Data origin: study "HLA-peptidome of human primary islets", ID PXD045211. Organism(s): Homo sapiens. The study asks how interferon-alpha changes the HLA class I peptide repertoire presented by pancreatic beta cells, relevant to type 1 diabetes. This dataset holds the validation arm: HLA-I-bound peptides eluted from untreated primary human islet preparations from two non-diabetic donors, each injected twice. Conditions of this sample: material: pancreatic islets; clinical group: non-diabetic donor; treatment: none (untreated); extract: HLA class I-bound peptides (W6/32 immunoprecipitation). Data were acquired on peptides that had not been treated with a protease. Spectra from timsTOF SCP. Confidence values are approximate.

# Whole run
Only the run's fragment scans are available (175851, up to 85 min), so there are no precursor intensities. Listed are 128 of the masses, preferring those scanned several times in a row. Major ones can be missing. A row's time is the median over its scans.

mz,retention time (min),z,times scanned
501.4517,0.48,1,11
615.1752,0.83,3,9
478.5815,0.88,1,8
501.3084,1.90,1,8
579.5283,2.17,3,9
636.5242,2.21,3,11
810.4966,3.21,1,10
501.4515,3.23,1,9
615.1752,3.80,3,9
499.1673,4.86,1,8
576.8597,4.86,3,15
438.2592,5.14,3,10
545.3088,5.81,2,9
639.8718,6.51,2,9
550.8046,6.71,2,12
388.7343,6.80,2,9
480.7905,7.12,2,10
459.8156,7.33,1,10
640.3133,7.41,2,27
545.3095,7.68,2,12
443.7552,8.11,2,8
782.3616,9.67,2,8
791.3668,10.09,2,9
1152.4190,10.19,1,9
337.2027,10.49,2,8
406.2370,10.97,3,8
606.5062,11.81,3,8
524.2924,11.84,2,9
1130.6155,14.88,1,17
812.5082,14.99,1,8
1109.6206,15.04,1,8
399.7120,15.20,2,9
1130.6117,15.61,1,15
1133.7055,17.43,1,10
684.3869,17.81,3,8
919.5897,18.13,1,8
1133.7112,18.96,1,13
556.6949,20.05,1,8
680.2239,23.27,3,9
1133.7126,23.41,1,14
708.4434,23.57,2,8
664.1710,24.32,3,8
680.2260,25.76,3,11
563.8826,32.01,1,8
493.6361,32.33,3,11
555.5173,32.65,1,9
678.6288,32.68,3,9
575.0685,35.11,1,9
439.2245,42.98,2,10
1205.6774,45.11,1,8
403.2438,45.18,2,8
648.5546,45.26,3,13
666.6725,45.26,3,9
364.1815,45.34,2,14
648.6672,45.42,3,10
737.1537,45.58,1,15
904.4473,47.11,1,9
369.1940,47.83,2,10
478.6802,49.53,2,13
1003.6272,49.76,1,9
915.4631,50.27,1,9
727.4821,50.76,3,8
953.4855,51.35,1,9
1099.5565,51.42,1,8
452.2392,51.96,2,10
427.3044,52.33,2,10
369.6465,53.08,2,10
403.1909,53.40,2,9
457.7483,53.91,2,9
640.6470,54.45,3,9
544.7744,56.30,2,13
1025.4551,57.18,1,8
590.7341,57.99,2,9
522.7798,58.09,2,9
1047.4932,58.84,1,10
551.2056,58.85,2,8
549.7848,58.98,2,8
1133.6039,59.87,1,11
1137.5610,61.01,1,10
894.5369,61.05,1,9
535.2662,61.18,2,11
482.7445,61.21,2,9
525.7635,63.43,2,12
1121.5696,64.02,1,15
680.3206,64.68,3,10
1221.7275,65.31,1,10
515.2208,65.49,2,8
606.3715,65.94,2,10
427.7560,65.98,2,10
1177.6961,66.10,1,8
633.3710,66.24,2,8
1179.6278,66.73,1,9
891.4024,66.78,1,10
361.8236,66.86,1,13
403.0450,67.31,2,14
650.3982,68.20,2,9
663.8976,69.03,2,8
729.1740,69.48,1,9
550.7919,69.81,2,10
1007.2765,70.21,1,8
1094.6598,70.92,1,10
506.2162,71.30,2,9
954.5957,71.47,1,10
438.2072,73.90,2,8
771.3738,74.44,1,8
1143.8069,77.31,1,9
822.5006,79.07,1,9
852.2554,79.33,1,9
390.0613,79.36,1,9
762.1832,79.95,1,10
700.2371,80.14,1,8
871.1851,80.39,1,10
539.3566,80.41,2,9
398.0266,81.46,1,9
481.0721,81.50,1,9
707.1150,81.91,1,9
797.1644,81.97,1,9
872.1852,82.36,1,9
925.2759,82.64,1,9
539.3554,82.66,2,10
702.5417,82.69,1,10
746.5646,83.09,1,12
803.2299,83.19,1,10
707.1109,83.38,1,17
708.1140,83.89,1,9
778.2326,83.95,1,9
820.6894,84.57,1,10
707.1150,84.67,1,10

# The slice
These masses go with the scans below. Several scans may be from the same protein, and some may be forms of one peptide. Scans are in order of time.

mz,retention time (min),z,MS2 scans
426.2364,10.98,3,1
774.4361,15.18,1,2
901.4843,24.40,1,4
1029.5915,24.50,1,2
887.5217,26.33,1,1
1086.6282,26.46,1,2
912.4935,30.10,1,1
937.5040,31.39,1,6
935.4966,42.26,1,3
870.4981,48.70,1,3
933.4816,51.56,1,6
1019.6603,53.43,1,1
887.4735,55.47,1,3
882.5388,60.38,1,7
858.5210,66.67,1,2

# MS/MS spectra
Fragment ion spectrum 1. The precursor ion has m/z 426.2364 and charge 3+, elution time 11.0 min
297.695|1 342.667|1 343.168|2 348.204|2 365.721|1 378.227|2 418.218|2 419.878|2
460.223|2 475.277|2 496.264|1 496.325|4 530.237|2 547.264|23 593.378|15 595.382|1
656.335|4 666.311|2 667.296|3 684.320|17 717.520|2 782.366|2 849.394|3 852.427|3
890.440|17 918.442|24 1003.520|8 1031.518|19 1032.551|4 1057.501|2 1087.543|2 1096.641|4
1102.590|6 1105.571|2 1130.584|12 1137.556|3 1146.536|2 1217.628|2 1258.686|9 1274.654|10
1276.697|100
Annotation: y4 = 496.325; y5 +P = 593.378; y6^2+ +H = 365.721; b4 = 547.264; b5 +H = 684.320; b5^2+ = 342.667; b7 +PH = 918.442; b8 +I = 1031.518; b9 +V = 1130.584; y9-H2O = 1102.590; b4-NH3 = 530.237; b5-H2O = 666.311; b5-NH3 = 667.296; a5 = 656.335; a7 = 890.440; a8 = 1003.520; precursor = 1276.697; internal-PHI = 348.204
Interpretation: RQFDHPHIVK (firm)
Source protein: Focal adhesion kinase 1 (PTK2, Q05397)

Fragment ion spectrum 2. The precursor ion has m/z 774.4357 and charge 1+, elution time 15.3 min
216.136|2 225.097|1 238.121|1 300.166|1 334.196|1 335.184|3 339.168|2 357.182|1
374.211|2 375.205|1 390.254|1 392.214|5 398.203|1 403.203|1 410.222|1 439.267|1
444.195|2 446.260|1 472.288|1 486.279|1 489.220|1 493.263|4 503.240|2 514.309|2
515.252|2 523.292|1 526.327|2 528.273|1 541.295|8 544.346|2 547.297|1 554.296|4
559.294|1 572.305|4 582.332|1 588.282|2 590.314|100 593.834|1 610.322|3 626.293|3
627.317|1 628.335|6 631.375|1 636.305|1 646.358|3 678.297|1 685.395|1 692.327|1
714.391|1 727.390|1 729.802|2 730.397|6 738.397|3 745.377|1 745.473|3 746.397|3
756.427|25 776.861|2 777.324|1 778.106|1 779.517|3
Annotation: y3 +TSK = 335.184; y4 +G = 392.214; y5 +T = 493.263; y6 +P = 590.314; b6 = 541.295; b7 +S = 628.335; y2-H2O = 216.136; y4-H2O = 374.211; y6-H2O = 572.305; y7-H2O = 685.395; b6-H2O = 523.292; b7-H2O = 610.322; precursor-H2O = 756.427; internal-PTGT = 357.182
Interpretation: ALPTGTSK (firm)
Source protein: E3 ubiquitin-protein ligase SIAH1 (SIAH1, Q8IUQ4)

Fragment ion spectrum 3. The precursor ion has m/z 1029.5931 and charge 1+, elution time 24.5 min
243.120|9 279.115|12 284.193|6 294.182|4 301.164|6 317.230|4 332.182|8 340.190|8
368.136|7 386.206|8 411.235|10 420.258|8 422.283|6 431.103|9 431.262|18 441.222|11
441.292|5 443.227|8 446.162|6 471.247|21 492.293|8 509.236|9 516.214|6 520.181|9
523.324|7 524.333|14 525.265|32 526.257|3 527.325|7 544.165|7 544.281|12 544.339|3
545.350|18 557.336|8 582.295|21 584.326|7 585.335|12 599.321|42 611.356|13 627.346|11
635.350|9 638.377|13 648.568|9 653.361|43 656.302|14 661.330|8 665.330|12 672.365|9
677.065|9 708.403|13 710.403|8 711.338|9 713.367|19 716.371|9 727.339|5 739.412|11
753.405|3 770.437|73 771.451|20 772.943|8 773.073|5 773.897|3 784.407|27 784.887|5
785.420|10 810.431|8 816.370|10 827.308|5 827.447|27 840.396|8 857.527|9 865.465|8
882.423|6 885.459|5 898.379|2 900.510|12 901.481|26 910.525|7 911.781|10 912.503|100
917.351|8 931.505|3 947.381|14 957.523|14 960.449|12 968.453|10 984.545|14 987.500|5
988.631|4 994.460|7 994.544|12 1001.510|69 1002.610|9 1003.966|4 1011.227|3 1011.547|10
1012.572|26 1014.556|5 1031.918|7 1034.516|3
Annotation: y4 = 431.262; y5 +I = 544.339; y7 +PE = 770.437; y8 +M = 901.481; b5 = 599.321; b6 +N = 713.367; b7 +A = 784.407; b8 +K = 912.503; y5-NH3 = 527.325; y7-NH3 = 753.405; b5-NH3 = 582.295; precursor-H2O = 1011.547; precursor-NH3 = 1012.572; internal-PEI = 340.190; internal-PEINA = 525.265; internal-PEINAK = 653.361; y7 isotope = 771.451; b7 isotope = 785.420
Interpretation: KMPEINAKV (firm)
Source protein: Homocysteine-responsive endoplasmic reticulum-resident ubiquitin-like domain member 1 protein (HERPUD1, Q15011)

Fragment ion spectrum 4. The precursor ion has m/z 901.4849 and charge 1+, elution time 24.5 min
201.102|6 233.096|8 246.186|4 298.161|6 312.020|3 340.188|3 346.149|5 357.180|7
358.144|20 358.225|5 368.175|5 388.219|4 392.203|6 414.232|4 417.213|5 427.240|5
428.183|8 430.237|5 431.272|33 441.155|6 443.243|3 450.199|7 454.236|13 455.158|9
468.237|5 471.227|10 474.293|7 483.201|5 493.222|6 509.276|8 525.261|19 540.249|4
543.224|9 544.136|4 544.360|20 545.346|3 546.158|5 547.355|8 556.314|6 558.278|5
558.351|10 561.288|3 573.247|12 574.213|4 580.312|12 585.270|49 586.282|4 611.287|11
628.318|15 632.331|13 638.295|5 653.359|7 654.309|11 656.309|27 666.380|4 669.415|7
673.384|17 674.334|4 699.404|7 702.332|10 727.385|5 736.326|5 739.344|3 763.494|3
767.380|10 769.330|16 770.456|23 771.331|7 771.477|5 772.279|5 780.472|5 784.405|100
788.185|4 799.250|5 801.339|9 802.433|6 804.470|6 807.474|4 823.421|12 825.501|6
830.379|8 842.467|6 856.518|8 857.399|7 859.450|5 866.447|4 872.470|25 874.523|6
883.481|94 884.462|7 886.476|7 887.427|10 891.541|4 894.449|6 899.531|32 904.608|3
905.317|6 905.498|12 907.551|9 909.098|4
Against scan 3, this peptide measures about 128.11 Da lighter. The peaks in common include scan 3's y4. Moved by the same mass: that scan's b6 to 585.270 (b5 here), b7 to 656.309 (b6 here), b8 to 784.405 (b7 here).
Annotation: y2 +KV = 246.186; y4 +NA = 431.272; y5 +I = 544.360; y6 +E = 673.384; y7 +P = 770.456; b3 +MPE = 358.144; b4 +I = 471.227; b5 +N = 585.270; b6 +A = 656.309; b7 +K = 784.405; y4-NH3 = 414.232; b6-H2O = 638.295; b7-NH3 = 767.380; a2 = 201.102; a6 = 628.318; precursor-H2O = 883.481; precursor-NH3 = 884.462; internal-PEI = 340.188; internal-EIN = 357.180; internal-PEIN = 454.236; internal-PEINA = 525.261; internal-PEINAK = 653.359; b5 isotope = 586.282
Interpretation: MPEINAKV (firm)
Source protein: Homocysteine-responsive endoplasmic reticulum-resident ubiquitin-like domain member 1 protein (HERPUD1, Q15011)

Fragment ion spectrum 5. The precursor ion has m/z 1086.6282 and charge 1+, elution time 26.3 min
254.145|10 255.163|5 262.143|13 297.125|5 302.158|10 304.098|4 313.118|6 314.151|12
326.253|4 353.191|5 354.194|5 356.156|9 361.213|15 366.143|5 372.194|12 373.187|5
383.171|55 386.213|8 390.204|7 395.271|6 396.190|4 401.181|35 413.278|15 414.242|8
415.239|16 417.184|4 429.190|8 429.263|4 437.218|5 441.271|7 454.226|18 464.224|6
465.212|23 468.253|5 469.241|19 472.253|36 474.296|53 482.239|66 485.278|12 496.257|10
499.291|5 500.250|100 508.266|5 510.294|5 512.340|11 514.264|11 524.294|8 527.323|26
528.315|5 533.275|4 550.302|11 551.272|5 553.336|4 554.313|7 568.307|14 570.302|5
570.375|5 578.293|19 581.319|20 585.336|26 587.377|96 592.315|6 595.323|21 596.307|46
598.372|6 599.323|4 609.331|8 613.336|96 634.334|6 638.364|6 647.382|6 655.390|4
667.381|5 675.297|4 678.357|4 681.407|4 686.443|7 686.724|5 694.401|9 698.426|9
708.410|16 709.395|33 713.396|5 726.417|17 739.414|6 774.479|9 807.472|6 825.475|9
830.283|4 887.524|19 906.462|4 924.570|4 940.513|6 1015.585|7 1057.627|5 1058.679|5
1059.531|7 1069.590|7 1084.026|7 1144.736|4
Annotation: y2 +DK = 262.143; y3 +V = 361.213; y4 +I = 474.296; y5 +I = 587.377; y6 +V = 686.443; y8 +NS = 887.524; y9 +Q = 1015.585; b3 +AQN = 314.151; b4 +S = 401.181; b5 +V = 500.250; b6 +I = 613.336; b7 +I = 726.417; b8 +V = 825.475; b9 +D = 940.513; b5-H2O = 482.239; b6-H2O = 595.323; b6-NH3 = 596.307; b7-H2O = 708.410; b7-NH3 = 709.395; b8-H2O = 807.472; a4 = 373.187; a5 = 472.253; a6 = 585.336; a7 = 698.426; precursor-NH3 = 1069.590; internal-SVII = 413.278; internal-NSVI = 414.242; internal-IIVD = 441.271
Interpretation: AQNSVIIVDK (firm)
Source protein: Transferrin receptor protein 1 (TFRC, P02786)

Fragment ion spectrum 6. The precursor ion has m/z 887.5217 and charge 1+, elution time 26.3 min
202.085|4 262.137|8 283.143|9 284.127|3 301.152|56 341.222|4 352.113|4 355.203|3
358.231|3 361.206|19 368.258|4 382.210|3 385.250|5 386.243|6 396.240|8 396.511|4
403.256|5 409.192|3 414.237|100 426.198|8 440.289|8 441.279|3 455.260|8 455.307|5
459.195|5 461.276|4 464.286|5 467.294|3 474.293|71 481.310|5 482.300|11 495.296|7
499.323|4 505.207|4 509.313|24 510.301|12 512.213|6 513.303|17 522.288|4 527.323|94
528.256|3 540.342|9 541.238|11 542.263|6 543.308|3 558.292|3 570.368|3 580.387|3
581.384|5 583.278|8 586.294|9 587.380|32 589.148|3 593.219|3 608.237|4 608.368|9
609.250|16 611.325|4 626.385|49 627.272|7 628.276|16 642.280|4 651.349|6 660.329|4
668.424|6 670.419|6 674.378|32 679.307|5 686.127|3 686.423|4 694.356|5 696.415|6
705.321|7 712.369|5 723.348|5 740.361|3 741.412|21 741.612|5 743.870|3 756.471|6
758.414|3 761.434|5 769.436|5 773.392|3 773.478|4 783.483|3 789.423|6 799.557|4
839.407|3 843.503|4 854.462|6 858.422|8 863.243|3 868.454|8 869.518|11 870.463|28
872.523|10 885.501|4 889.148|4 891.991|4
Relative to scan 5, this peptide measures about 199.11 Da lighter. The peaks in common include scan 5's y2, y3, y4 and y5. Moved by the same mass: that scan's b5 to 301.152 (b3 here), b6 to 414.237 (b4 here), b7 to 527.323 (b5 here), b9 to 741.412 (b7 here).
Annotation: y2 +DK = 262.137; y3 +V = 361.206; y4 +I = 474.293; y5 +I = 587.380; y7 +SV = 773.478; b2 +NS = 202.085; b3 +V = 301.152; b4 +I = 414.237; b5 +I = 527.323; b6 +V = 626.385; b7 +D = 741.412; y5-NH3 = 570.368; y6-H2O = 668.424; y7-NH3 = 756.471; b5-H2O = 509.313; b5-NH3 = 510.301; b6-H2O = 608.368; a4 = 386.243; a5 = 499.323; precursor-H2O = 869.518
Interpretation: NSVIIVDK (good); or VSNLIVKD (speculative)
Source protein: Transferrin receptor protein 1 (TFRC, P02786)

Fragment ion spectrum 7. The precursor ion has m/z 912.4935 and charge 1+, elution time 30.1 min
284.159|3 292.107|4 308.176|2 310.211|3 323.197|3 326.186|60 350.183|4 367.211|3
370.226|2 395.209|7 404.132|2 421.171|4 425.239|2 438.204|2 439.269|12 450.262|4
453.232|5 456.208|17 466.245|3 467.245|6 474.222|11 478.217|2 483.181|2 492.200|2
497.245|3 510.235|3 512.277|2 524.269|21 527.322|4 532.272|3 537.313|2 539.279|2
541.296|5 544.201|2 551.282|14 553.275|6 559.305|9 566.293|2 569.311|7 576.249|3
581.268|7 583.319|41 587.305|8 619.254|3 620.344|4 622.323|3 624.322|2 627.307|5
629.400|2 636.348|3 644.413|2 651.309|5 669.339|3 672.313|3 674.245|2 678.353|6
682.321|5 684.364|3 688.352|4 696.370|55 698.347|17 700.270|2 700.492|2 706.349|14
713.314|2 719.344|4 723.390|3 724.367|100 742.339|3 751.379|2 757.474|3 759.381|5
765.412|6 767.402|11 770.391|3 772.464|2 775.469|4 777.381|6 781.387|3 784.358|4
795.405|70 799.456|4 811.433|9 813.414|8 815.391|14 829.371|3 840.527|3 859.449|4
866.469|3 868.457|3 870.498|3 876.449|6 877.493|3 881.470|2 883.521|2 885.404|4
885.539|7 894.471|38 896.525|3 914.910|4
Annotation: y3 +HAV = 326.186; y4 +L = 439.269; y6 +GS = 583.319; y7 +D = 698.347; y8 +L = 811.433; b5 = 474.222; b6 +L = 587.305; b7 +H = 724.367; b8 +A = 795.405; y3-H2O = 308.176; b5-H2O = 456.208; b7-H2O = 706.349; b8-H2O = 777.381; a6 = 559.305; a7 = 696.370; a8 = 767.402; precursor-H2O = 894.471; internal-GSLH = 395.209
Interpretation: TLDGSLHAV (firm)
Source protein: Serine/threonine-protein kinase/endoribonuclease IRE1 (ERN1, O75460)

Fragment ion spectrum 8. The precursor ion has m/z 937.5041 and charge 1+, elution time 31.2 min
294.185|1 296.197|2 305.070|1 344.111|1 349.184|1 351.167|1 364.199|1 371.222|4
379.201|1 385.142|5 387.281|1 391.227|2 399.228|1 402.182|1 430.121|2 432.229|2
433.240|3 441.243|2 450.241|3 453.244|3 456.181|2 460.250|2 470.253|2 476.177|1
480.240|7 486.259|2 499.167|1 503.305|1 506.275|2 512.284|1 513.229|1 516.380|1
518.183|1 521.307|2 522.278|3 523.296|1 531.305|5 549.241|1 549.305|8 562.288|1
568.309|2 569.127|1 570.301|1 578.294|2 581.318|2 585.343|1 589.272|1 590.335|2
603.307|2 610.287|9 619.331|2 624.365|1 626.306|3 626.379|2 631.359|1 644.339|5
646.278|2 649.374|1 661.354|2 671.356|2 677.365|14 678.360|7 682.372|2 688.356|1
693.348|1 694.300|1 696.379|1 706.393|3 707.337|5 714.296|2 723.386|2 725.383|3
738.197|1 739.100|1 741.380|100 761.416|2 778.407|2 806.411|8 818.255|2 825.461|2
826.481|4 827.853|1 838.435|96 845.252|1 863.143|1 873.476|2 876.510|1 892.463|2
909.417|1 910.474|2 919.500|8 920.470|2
Annotation: y4 = 460.250; y6 +PS = 644.339; y7 +P = 741.380; y8 +P = 838.435; b3 +VPP = 294.185; b6 +PSA = 549.305; b7 +Q = 677.365; b8 +E = 806.411; y6-H2O = 626.306; b6-H2O = 531.305; a6 = 521.307; a7 = 649.374; a8 = 778.407; precursor-H2O = 919.500; precursor-NH3 = 920.470; internal-PPPS = 379.201; internal-PPPSA = 450.241; internal-PSAQE = 513.229; internal-PPPSAQ = 578.294; internal-PPSAQE = 610.287; b7 isotope = 678.360
Interpretation: VPPPSAQEI (firm)
Source protein: Homocysteine-responsive endoplasmic reticulum-resident ubiquitin-like domain member 1 protein (HERPUD1, Q15011)

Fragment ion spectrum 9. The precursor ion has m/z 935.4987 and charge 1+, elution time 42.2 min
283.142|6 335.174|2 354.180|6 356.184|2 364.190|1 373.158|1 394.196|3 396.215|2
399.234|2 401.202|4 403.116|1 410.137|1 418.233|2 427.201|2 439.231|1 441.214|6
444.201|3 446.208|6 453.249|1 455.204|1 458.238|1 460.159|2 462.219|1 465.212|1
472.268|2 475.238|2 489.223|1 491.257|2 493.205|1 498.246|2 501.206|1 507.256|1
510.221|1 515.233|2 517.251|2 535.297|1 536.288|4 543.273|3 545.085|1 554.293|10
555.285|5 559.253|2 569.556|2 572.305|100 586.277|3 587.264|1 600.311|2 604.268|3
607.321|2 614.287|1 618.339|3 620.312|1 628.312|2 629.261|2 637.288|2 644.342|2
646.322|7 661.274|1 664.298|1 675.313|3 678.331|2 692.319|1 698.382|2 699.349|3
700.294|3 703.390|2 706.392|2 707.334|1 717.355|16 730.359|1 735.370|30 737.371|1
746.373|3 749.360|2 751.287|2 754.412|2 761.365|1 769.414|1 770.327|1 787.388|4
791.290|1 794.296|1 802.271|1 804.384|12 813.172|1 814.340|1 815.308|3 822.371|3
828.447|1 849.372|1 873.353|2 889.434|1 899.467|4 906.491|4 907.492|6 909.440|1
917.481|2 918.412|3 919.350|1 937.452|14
Annotation: y4 = 418.233; y5 +G = 475.238; y6 +P = 572.305; y7 +Y = 735.370; b3 +SIY = 364.190; b6 +PGQ = 646.322; b7 +A = 717.355; b8 +S = 804.384; y4-NH3 = 401.202; y5-NH3 = 458.238; y6-H2O = 554.293; y6-NH3 = 555.285; b6-H2O = 628.312; b7-H2O = 699.349; b8-NH3 = 787.388; precursor-H2O = 917.481; internal-PGQ = 283.142; internal-PGQA = 354.180; internal-PGQAS = 441.214; internal-YPGQ = 446.208
Interpretation: SIYPGQASL (firm)
Source protein: Focal adhesion kinase 1 (PTK2, Q05397)

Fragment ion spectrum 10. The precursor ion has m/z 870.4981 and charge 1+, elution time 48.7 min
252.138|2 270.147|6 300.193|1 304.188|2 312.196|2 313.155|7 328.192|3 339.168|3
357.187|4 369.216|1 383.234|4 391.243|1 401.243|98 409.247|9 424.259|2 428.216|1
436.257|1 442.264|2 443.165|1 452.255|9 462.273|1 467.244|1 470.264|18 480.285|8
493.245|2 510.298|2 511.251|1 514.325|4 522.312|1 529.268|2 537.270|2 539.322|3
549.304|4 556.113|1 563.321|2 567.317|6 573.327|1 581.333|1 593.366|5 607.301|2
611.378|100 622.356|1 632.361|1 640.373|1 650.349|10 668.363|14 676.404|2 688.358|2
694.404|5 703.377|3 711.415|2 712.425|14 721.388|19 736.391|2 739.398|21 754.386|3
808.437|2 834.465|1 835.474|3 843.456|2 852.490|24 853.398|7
Annotation: y3 +TAL = 304.188; y4 +P = 401.243; y5 +L = 514.325; y6 +P = 611.378; y7 +T = 712.425; b5 = 470.264; b6 +P = 567.317; b7 +T = 668.363; b8 +A = 739.398; y4-H2O = 383.234; y6-H2O = 593.366; b4-H2O = 339.168; b5-H2O = 452.255; b6-H2O = 549.304; b7-H2O = 650.349; b8-H2O = 721.388; a5 = 442.264; a6 = 539.322; a7 = 640.373; a8 = 711.415; precursor-H2O = 852.490; internal-ATP-H2O = 252.138; internal-ATP = 270.147; internal-TPL = 312.196; internal-TPLP = 409.247; internal-PLPTA = 480.285
Interpretation: SATPLPTAL (firm)
Source protein: Interferon regulatory factor 2-binding protein 2 (IRF2BP2, Q7Z5L9)

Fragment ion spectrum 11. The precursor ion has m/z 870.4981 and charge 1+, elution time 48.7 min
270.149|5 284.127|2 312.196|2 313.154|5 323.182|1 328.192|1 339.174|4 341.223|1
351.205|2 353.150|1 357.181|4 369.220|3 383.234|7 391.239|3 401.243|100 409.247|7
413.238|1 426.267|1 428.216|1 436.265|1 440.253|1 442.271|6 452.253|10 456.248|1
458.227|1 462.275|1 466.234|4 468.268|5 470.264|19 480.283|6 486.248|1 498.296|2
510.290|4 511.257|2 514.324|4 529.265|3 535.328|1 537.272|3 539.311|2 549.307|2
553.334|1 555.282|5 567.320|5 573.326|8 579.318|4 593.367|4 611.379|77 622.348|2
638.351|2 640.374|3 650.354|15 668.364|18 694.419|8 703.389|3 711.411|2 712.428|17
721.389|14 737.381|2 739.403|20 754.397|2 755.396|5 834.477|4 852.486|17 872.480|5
Same precursor as scan 10 and at about the same time. Shared peaks include scan 10's b5, b6, b7, b8, y4, y5, y6 and y7.
Annotation: y4 = 401.243; y5 +L = 514.324; y6 +P = 611.379; y7 +T = 712.428; b4 = 357.181; b5 +L = 470.264; b6 +P = 567.320; b7 +T = 668.364; b8 +A = 739.403; y4-H2O = 383.234; y6-H2O = 593.367; y7-H2O = 694.419; b4-H2O = 339.174; b5-H2O = 452.253; b6-H2O = 549.307; b7-H2O = 650.354; b8-H2O = 721.389; a5 = 442.271; a7 = 640.374; a8 = 711.411; precursor-H2O = 852.486; internal-ATP = 270.149; internal-TPL = 312.196; internal-TPLP = 409.247; internal-PLPTA = 480.283
Interpretation: SATPLPTAL (firm)
Source protein: Interferon regulatory factor 2-binding protein 2 (IRF2BP2, Q7Z5L9)

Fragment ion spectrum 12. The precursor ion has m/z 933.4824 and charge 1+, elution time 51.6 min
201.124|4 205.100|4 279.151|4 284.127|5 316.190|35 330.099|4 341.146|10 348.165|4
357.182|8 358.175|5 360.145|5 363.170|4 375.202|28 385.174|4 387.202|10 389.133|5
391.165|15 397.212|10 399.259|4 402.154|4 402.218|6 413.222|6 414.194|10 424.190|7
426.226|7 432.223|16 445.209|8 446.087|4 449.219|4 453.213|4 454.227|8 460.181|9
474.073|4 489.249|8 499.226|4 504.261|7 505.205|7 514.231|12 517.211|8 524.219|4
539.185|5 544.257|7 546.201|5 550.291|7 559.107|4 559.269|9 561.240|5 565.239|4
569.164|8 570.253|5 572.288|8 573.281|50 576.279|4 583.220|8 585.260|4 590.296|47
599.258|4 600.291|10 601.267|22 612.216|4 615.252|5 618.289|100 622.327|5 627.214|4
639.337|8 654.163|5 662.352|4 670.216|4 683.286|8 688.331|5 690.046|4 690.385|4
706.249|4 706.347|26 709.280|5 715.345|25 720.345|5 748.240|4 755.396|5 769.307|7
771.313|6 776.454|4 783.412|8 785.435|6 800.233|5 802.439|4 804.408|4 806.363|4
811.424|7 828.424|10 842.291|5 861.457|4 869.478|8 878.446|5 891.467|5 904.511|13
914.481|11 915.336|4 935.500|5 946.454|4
Annotation: y3 +PLS = 316.190; y6 +GGE = 559.269; y7 +F = 706.347; b3 +NLF = 375.202; b4 +G = 432.223; b5 +G = 489.249; b6 +E = 618.289; b7 +P = 715.345; b8 +L = 828.424; y2-H2O = 201.124; y7-H2O = 688.331; b6-H2O = 600.291; b6-NH3 = 601.267; a6 = 590.296; internal-GEP = 284.127; internal-GGEP = 341.146; internal-FGGE = 391.165; internal-GEPL = 397.212
Interpretation: NLFGGEPLS (firm)
Source protein: Transferrin receptor protein 1 (TFRC, P02786)

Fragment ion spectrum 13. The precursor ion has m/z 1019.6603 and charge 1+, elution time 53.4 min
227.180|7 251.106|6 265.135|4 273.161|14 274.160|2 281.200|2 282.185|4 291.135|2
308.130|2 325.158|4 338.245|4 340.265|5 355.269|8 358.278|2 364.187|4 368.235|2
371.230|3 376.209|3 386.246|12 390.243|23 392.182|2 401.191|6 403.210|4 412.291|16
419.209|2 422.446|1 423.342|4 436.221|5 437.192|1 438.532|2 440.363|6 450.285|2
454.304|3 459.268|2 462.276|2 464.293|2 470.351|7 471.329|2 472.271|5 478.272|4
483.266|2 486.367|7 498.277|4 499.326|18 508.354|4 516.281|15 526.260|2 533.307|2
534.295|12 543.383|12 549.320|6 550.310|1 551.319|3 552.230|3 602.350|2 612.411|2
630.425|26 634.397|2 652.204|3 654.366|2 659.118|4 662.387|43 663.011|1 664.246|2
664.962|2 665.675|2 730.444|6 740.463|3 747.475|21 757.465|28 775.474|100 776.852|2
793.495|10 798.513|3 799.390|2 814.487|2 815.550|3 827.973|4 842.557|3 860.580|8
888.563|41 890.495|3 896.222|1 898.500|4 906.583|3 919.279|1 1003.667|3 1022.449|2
Annotation: y3 +LLL = 358.278; y4 +K = 486.367; y5 +G = 543.383; y6 +S = 630.425; y7 +Y = 793.495; y8 +I = 906.583; b2 +LI = 227.180; b3 +Y = 390.243; b5 +SG = 534.295; b6 +K = 662.387; b7 +L = 775.474; b8 +L = 888.563; y3-H2O = 340.265; y6-H2O = 612.411; b4-H2O = 459.268; b5-H2O = 516.281; b7-H2O = 757.465; a6 = 634.397; a7 = 747.475; a8 = 860.580; internal-YS = 251.106; internal-SGK = 273.161; internal-YSG = 308.130; internal-KLL = 355.269; internal-IYS = 364.187; internal-SGKL = 386.246; internal-GKLL = 412.291; internal-YSGK = 436.221; internal-SGK isotope = 274.160
Interpretation: LIYSGKLLL (firm)
Source protein: Homocysteine-responsive endoplasmic reticulum-resident ubiquitin-like domain member 1 protein (HERPUD1, Q15011)

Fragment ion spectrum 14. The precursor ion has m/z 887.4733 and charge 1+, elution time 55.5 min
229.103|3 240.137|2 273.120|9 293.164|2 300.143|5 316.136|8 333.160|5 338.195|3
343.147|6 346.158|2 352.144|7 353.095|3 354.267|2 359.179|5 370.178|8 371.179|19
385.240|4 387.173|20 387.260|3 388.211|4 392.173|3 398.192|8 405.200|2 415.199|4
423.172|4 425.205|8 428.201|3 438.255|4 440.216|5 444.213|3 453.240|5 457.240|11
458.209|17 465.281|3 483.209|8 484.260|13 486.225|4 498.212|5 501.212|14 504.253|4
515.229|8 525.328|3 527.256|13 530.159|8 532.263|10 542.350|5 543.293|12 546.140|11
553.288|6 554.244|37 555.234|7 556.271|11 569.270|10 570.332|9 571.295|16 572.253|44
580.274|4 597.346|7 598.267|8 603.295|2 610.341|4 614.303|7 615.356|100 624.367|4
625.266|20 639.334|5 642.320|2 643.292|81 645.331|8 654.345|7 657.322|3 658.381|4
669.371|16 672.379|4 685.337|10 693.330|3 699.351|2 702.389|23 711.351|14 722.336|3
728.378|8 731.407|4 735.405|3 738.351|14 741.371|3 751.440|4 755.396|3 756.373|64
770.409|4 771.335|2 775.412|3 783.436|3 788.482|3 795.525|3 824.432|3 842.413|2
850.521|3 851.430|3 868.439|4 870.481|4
Annotation: y4 = 387.260; y6 +PM = 615.356; y7 +S = 702.389; b3 +GQS = 273.120; b4 +P = 370.178; b5 +M = 501.212; b6 +A = 572.253; b7 +A = 643.292; b8 +L = 756.373; b5-H2O = 483.209; b6-H2O = 554.244; a8 = 728.378; internal-PM = 229.103; internal-PMA = 300.143; internal-SPM = 316.136; internal-PMAA = 371.179; internal-SPMA = 387.173; internal-PMAAL = 484.260
Interpretation: GQSPMAALI (firm)
Source protein: Interferon regulatory factor 2-binding protein 2 (IRF2BP2, Q7Z5L9)

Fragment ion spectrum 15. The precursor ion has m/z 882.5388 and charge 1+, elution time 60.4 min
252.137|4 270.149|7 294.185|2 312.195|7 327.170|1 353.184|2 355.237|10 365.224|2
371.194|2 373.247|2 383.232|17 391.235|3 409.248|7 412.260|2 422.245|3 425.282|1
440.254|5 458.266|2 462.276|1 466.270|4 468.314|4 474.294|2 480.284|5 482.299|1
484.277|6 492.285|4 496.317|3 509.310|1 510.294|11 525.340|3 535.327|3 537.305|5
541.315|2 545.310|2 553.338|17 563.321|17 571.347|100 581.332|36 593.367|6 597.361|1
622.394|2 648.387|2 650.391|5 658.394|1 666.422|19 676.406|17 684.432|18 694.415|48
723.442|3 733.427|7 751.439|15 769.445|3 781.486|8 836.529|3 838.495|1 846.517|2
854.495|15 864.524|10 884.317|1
Annotation: y4 = 373.247; y5 +T = 474.294; y6 +P = 571.347; y7 +L = 684.432; y8 +P = 781.486; b3 +TPL = 312.195; b4 +P = 409.248; b5 +T = 510.294; b6 +A = 581.332; b7 +L = 694.415; b8 +G = 751.439; y4-H2O = 355.237; y6-H2O = 553.338; y7-H2O = 666.422; b4-H2O = 391.235; b5-H2O = 492.285; b6-H2O = 563.321; b7-H2O = 676.406; b8-H2O = 733.427; a5 = 482.299; a8 = 723.442; precursor-H2O = 864.524; internal-PTA-H2O = 252.137; internal-PTA = 270.149; internal-LPTA = 383.232; internal-PTALG = 440.254; internal-PLPTA = 480.284; internal-PLPTAL = 593.367
Interpretation: TPLPTALGL (firm)
Source protein: Interferon regulatory factor 2-binding protein 2 (IRF2BP2, Q7Z5L9)

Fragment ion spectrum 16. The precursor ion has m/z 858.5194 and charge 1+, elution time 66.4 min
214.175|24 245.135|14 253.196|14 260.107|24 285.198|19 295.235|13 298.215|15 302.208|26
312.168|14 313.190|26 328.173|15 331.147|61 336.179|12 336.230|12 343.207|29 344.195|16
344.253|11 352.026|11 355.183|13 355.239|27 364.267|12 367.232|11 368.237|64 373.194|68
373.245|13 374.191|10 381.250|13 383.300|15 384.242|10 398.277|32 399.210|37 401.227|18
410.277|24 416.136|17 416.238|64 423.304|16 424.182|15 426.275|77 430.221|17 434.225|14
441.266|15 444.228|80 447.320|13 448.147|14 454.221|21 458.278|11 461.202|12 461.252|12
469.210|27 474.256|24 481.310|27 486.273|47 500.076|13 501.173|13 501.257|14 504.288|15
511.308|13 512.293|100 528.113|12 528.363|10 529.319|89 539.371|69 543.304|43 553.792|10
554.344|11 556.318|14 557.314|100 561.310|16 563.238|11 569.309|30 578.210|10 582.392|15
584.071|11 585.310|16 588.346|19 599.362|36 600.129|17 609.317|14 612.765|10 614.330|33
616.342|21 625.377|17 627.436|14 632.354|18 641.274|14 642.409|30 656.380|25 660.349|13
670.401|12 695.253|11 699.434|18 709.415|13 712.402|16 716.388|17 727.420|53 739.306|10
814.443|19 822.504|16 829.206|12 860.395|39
Annotation: y3 +LGI = 302.208; y4 +A = 373.245; y5 +M = 504.288; y6 +G = 561.310; y7 +A = 632.354; b3 +LLA = 298.215; b4 +G = 355.239; b5 +M = 486.273; b6 +A = 557.314; b7 +L = 670.401; b8 +G = 727.420; b8-H2O = 709.415; a5 = 458.278; a6 = 529.319; a7 = 642.409; a8 = 699.434
Interpretation: LLAGMALGI (fair); or LIQMAVAL (speculative)
Source protein: Protein YIF1A (YIF1A, O95070), if the peptide is right

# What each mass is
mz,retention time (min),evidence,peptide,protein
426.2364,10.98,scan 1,RQFDHPHIVK,PTK2
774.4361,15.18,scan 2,ALPTGTSK,SIAH1
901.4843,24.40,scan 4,MPEINAKV,HERPUD1
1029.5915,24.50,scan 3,KMPEINAKV,HERPUD1
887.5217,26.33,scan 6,NSVIIVDK,TFRC
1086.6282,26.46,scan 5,AQNSVIIVDK,TFRC
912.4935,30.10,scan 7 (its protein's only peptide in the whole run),TLDGSLHAV,ERN1 (rests on one peptide)
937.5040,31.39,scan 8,VPPPSAQEI,HERPUD1
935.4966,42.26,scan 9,SIYPGQASL,PTK2
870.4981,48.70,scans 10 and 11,SATPLPTAL,IRF2BP2
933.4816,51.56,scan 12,NLFGGEPLS,TFRC
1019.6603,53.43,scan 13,LIYSGKLLL,HERPUD1
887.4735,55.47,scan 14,GQSPMAALI,IRF2BP2
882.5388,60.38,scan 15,TPLPTALGL,IRF2BP2
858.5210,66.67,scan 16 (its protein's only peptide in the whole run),LLAGMALGI (uncertain),"YIF1A, if the peptide is right (rests on one peptide)"

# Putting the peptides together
- Scans 1 and 9: 2 peptides of Focal adhesion kinase 1 (PTK2, Q05397). These scans cover residues 476-485 and 759-767 of its 1052 residues.
- Scans 3, 4, 8 and 13: 4 peptides of Homocysteine-responsive endoplasmic reticulum-resident ubiquitin-like domain member 1 protein (HERPUD1, Q15011). These scans cover residues 56-64, 93-101 and 196-204 of its 391 residues.
- Scans 5, 6 and 12: 3 peptides of Transferrin receptor protein 1 (TFRC, P02786). These scans cover residues 11-19 and 196-205 of its 760 residues.
- Scans 10, 11, 14 and 15: 3 peptides of Interferon regulatory factor 2-binding protein 2 (IRF2BP2, Q7Z5L9). These scans cover residues 195-205 and 421-429 of its 587 residues.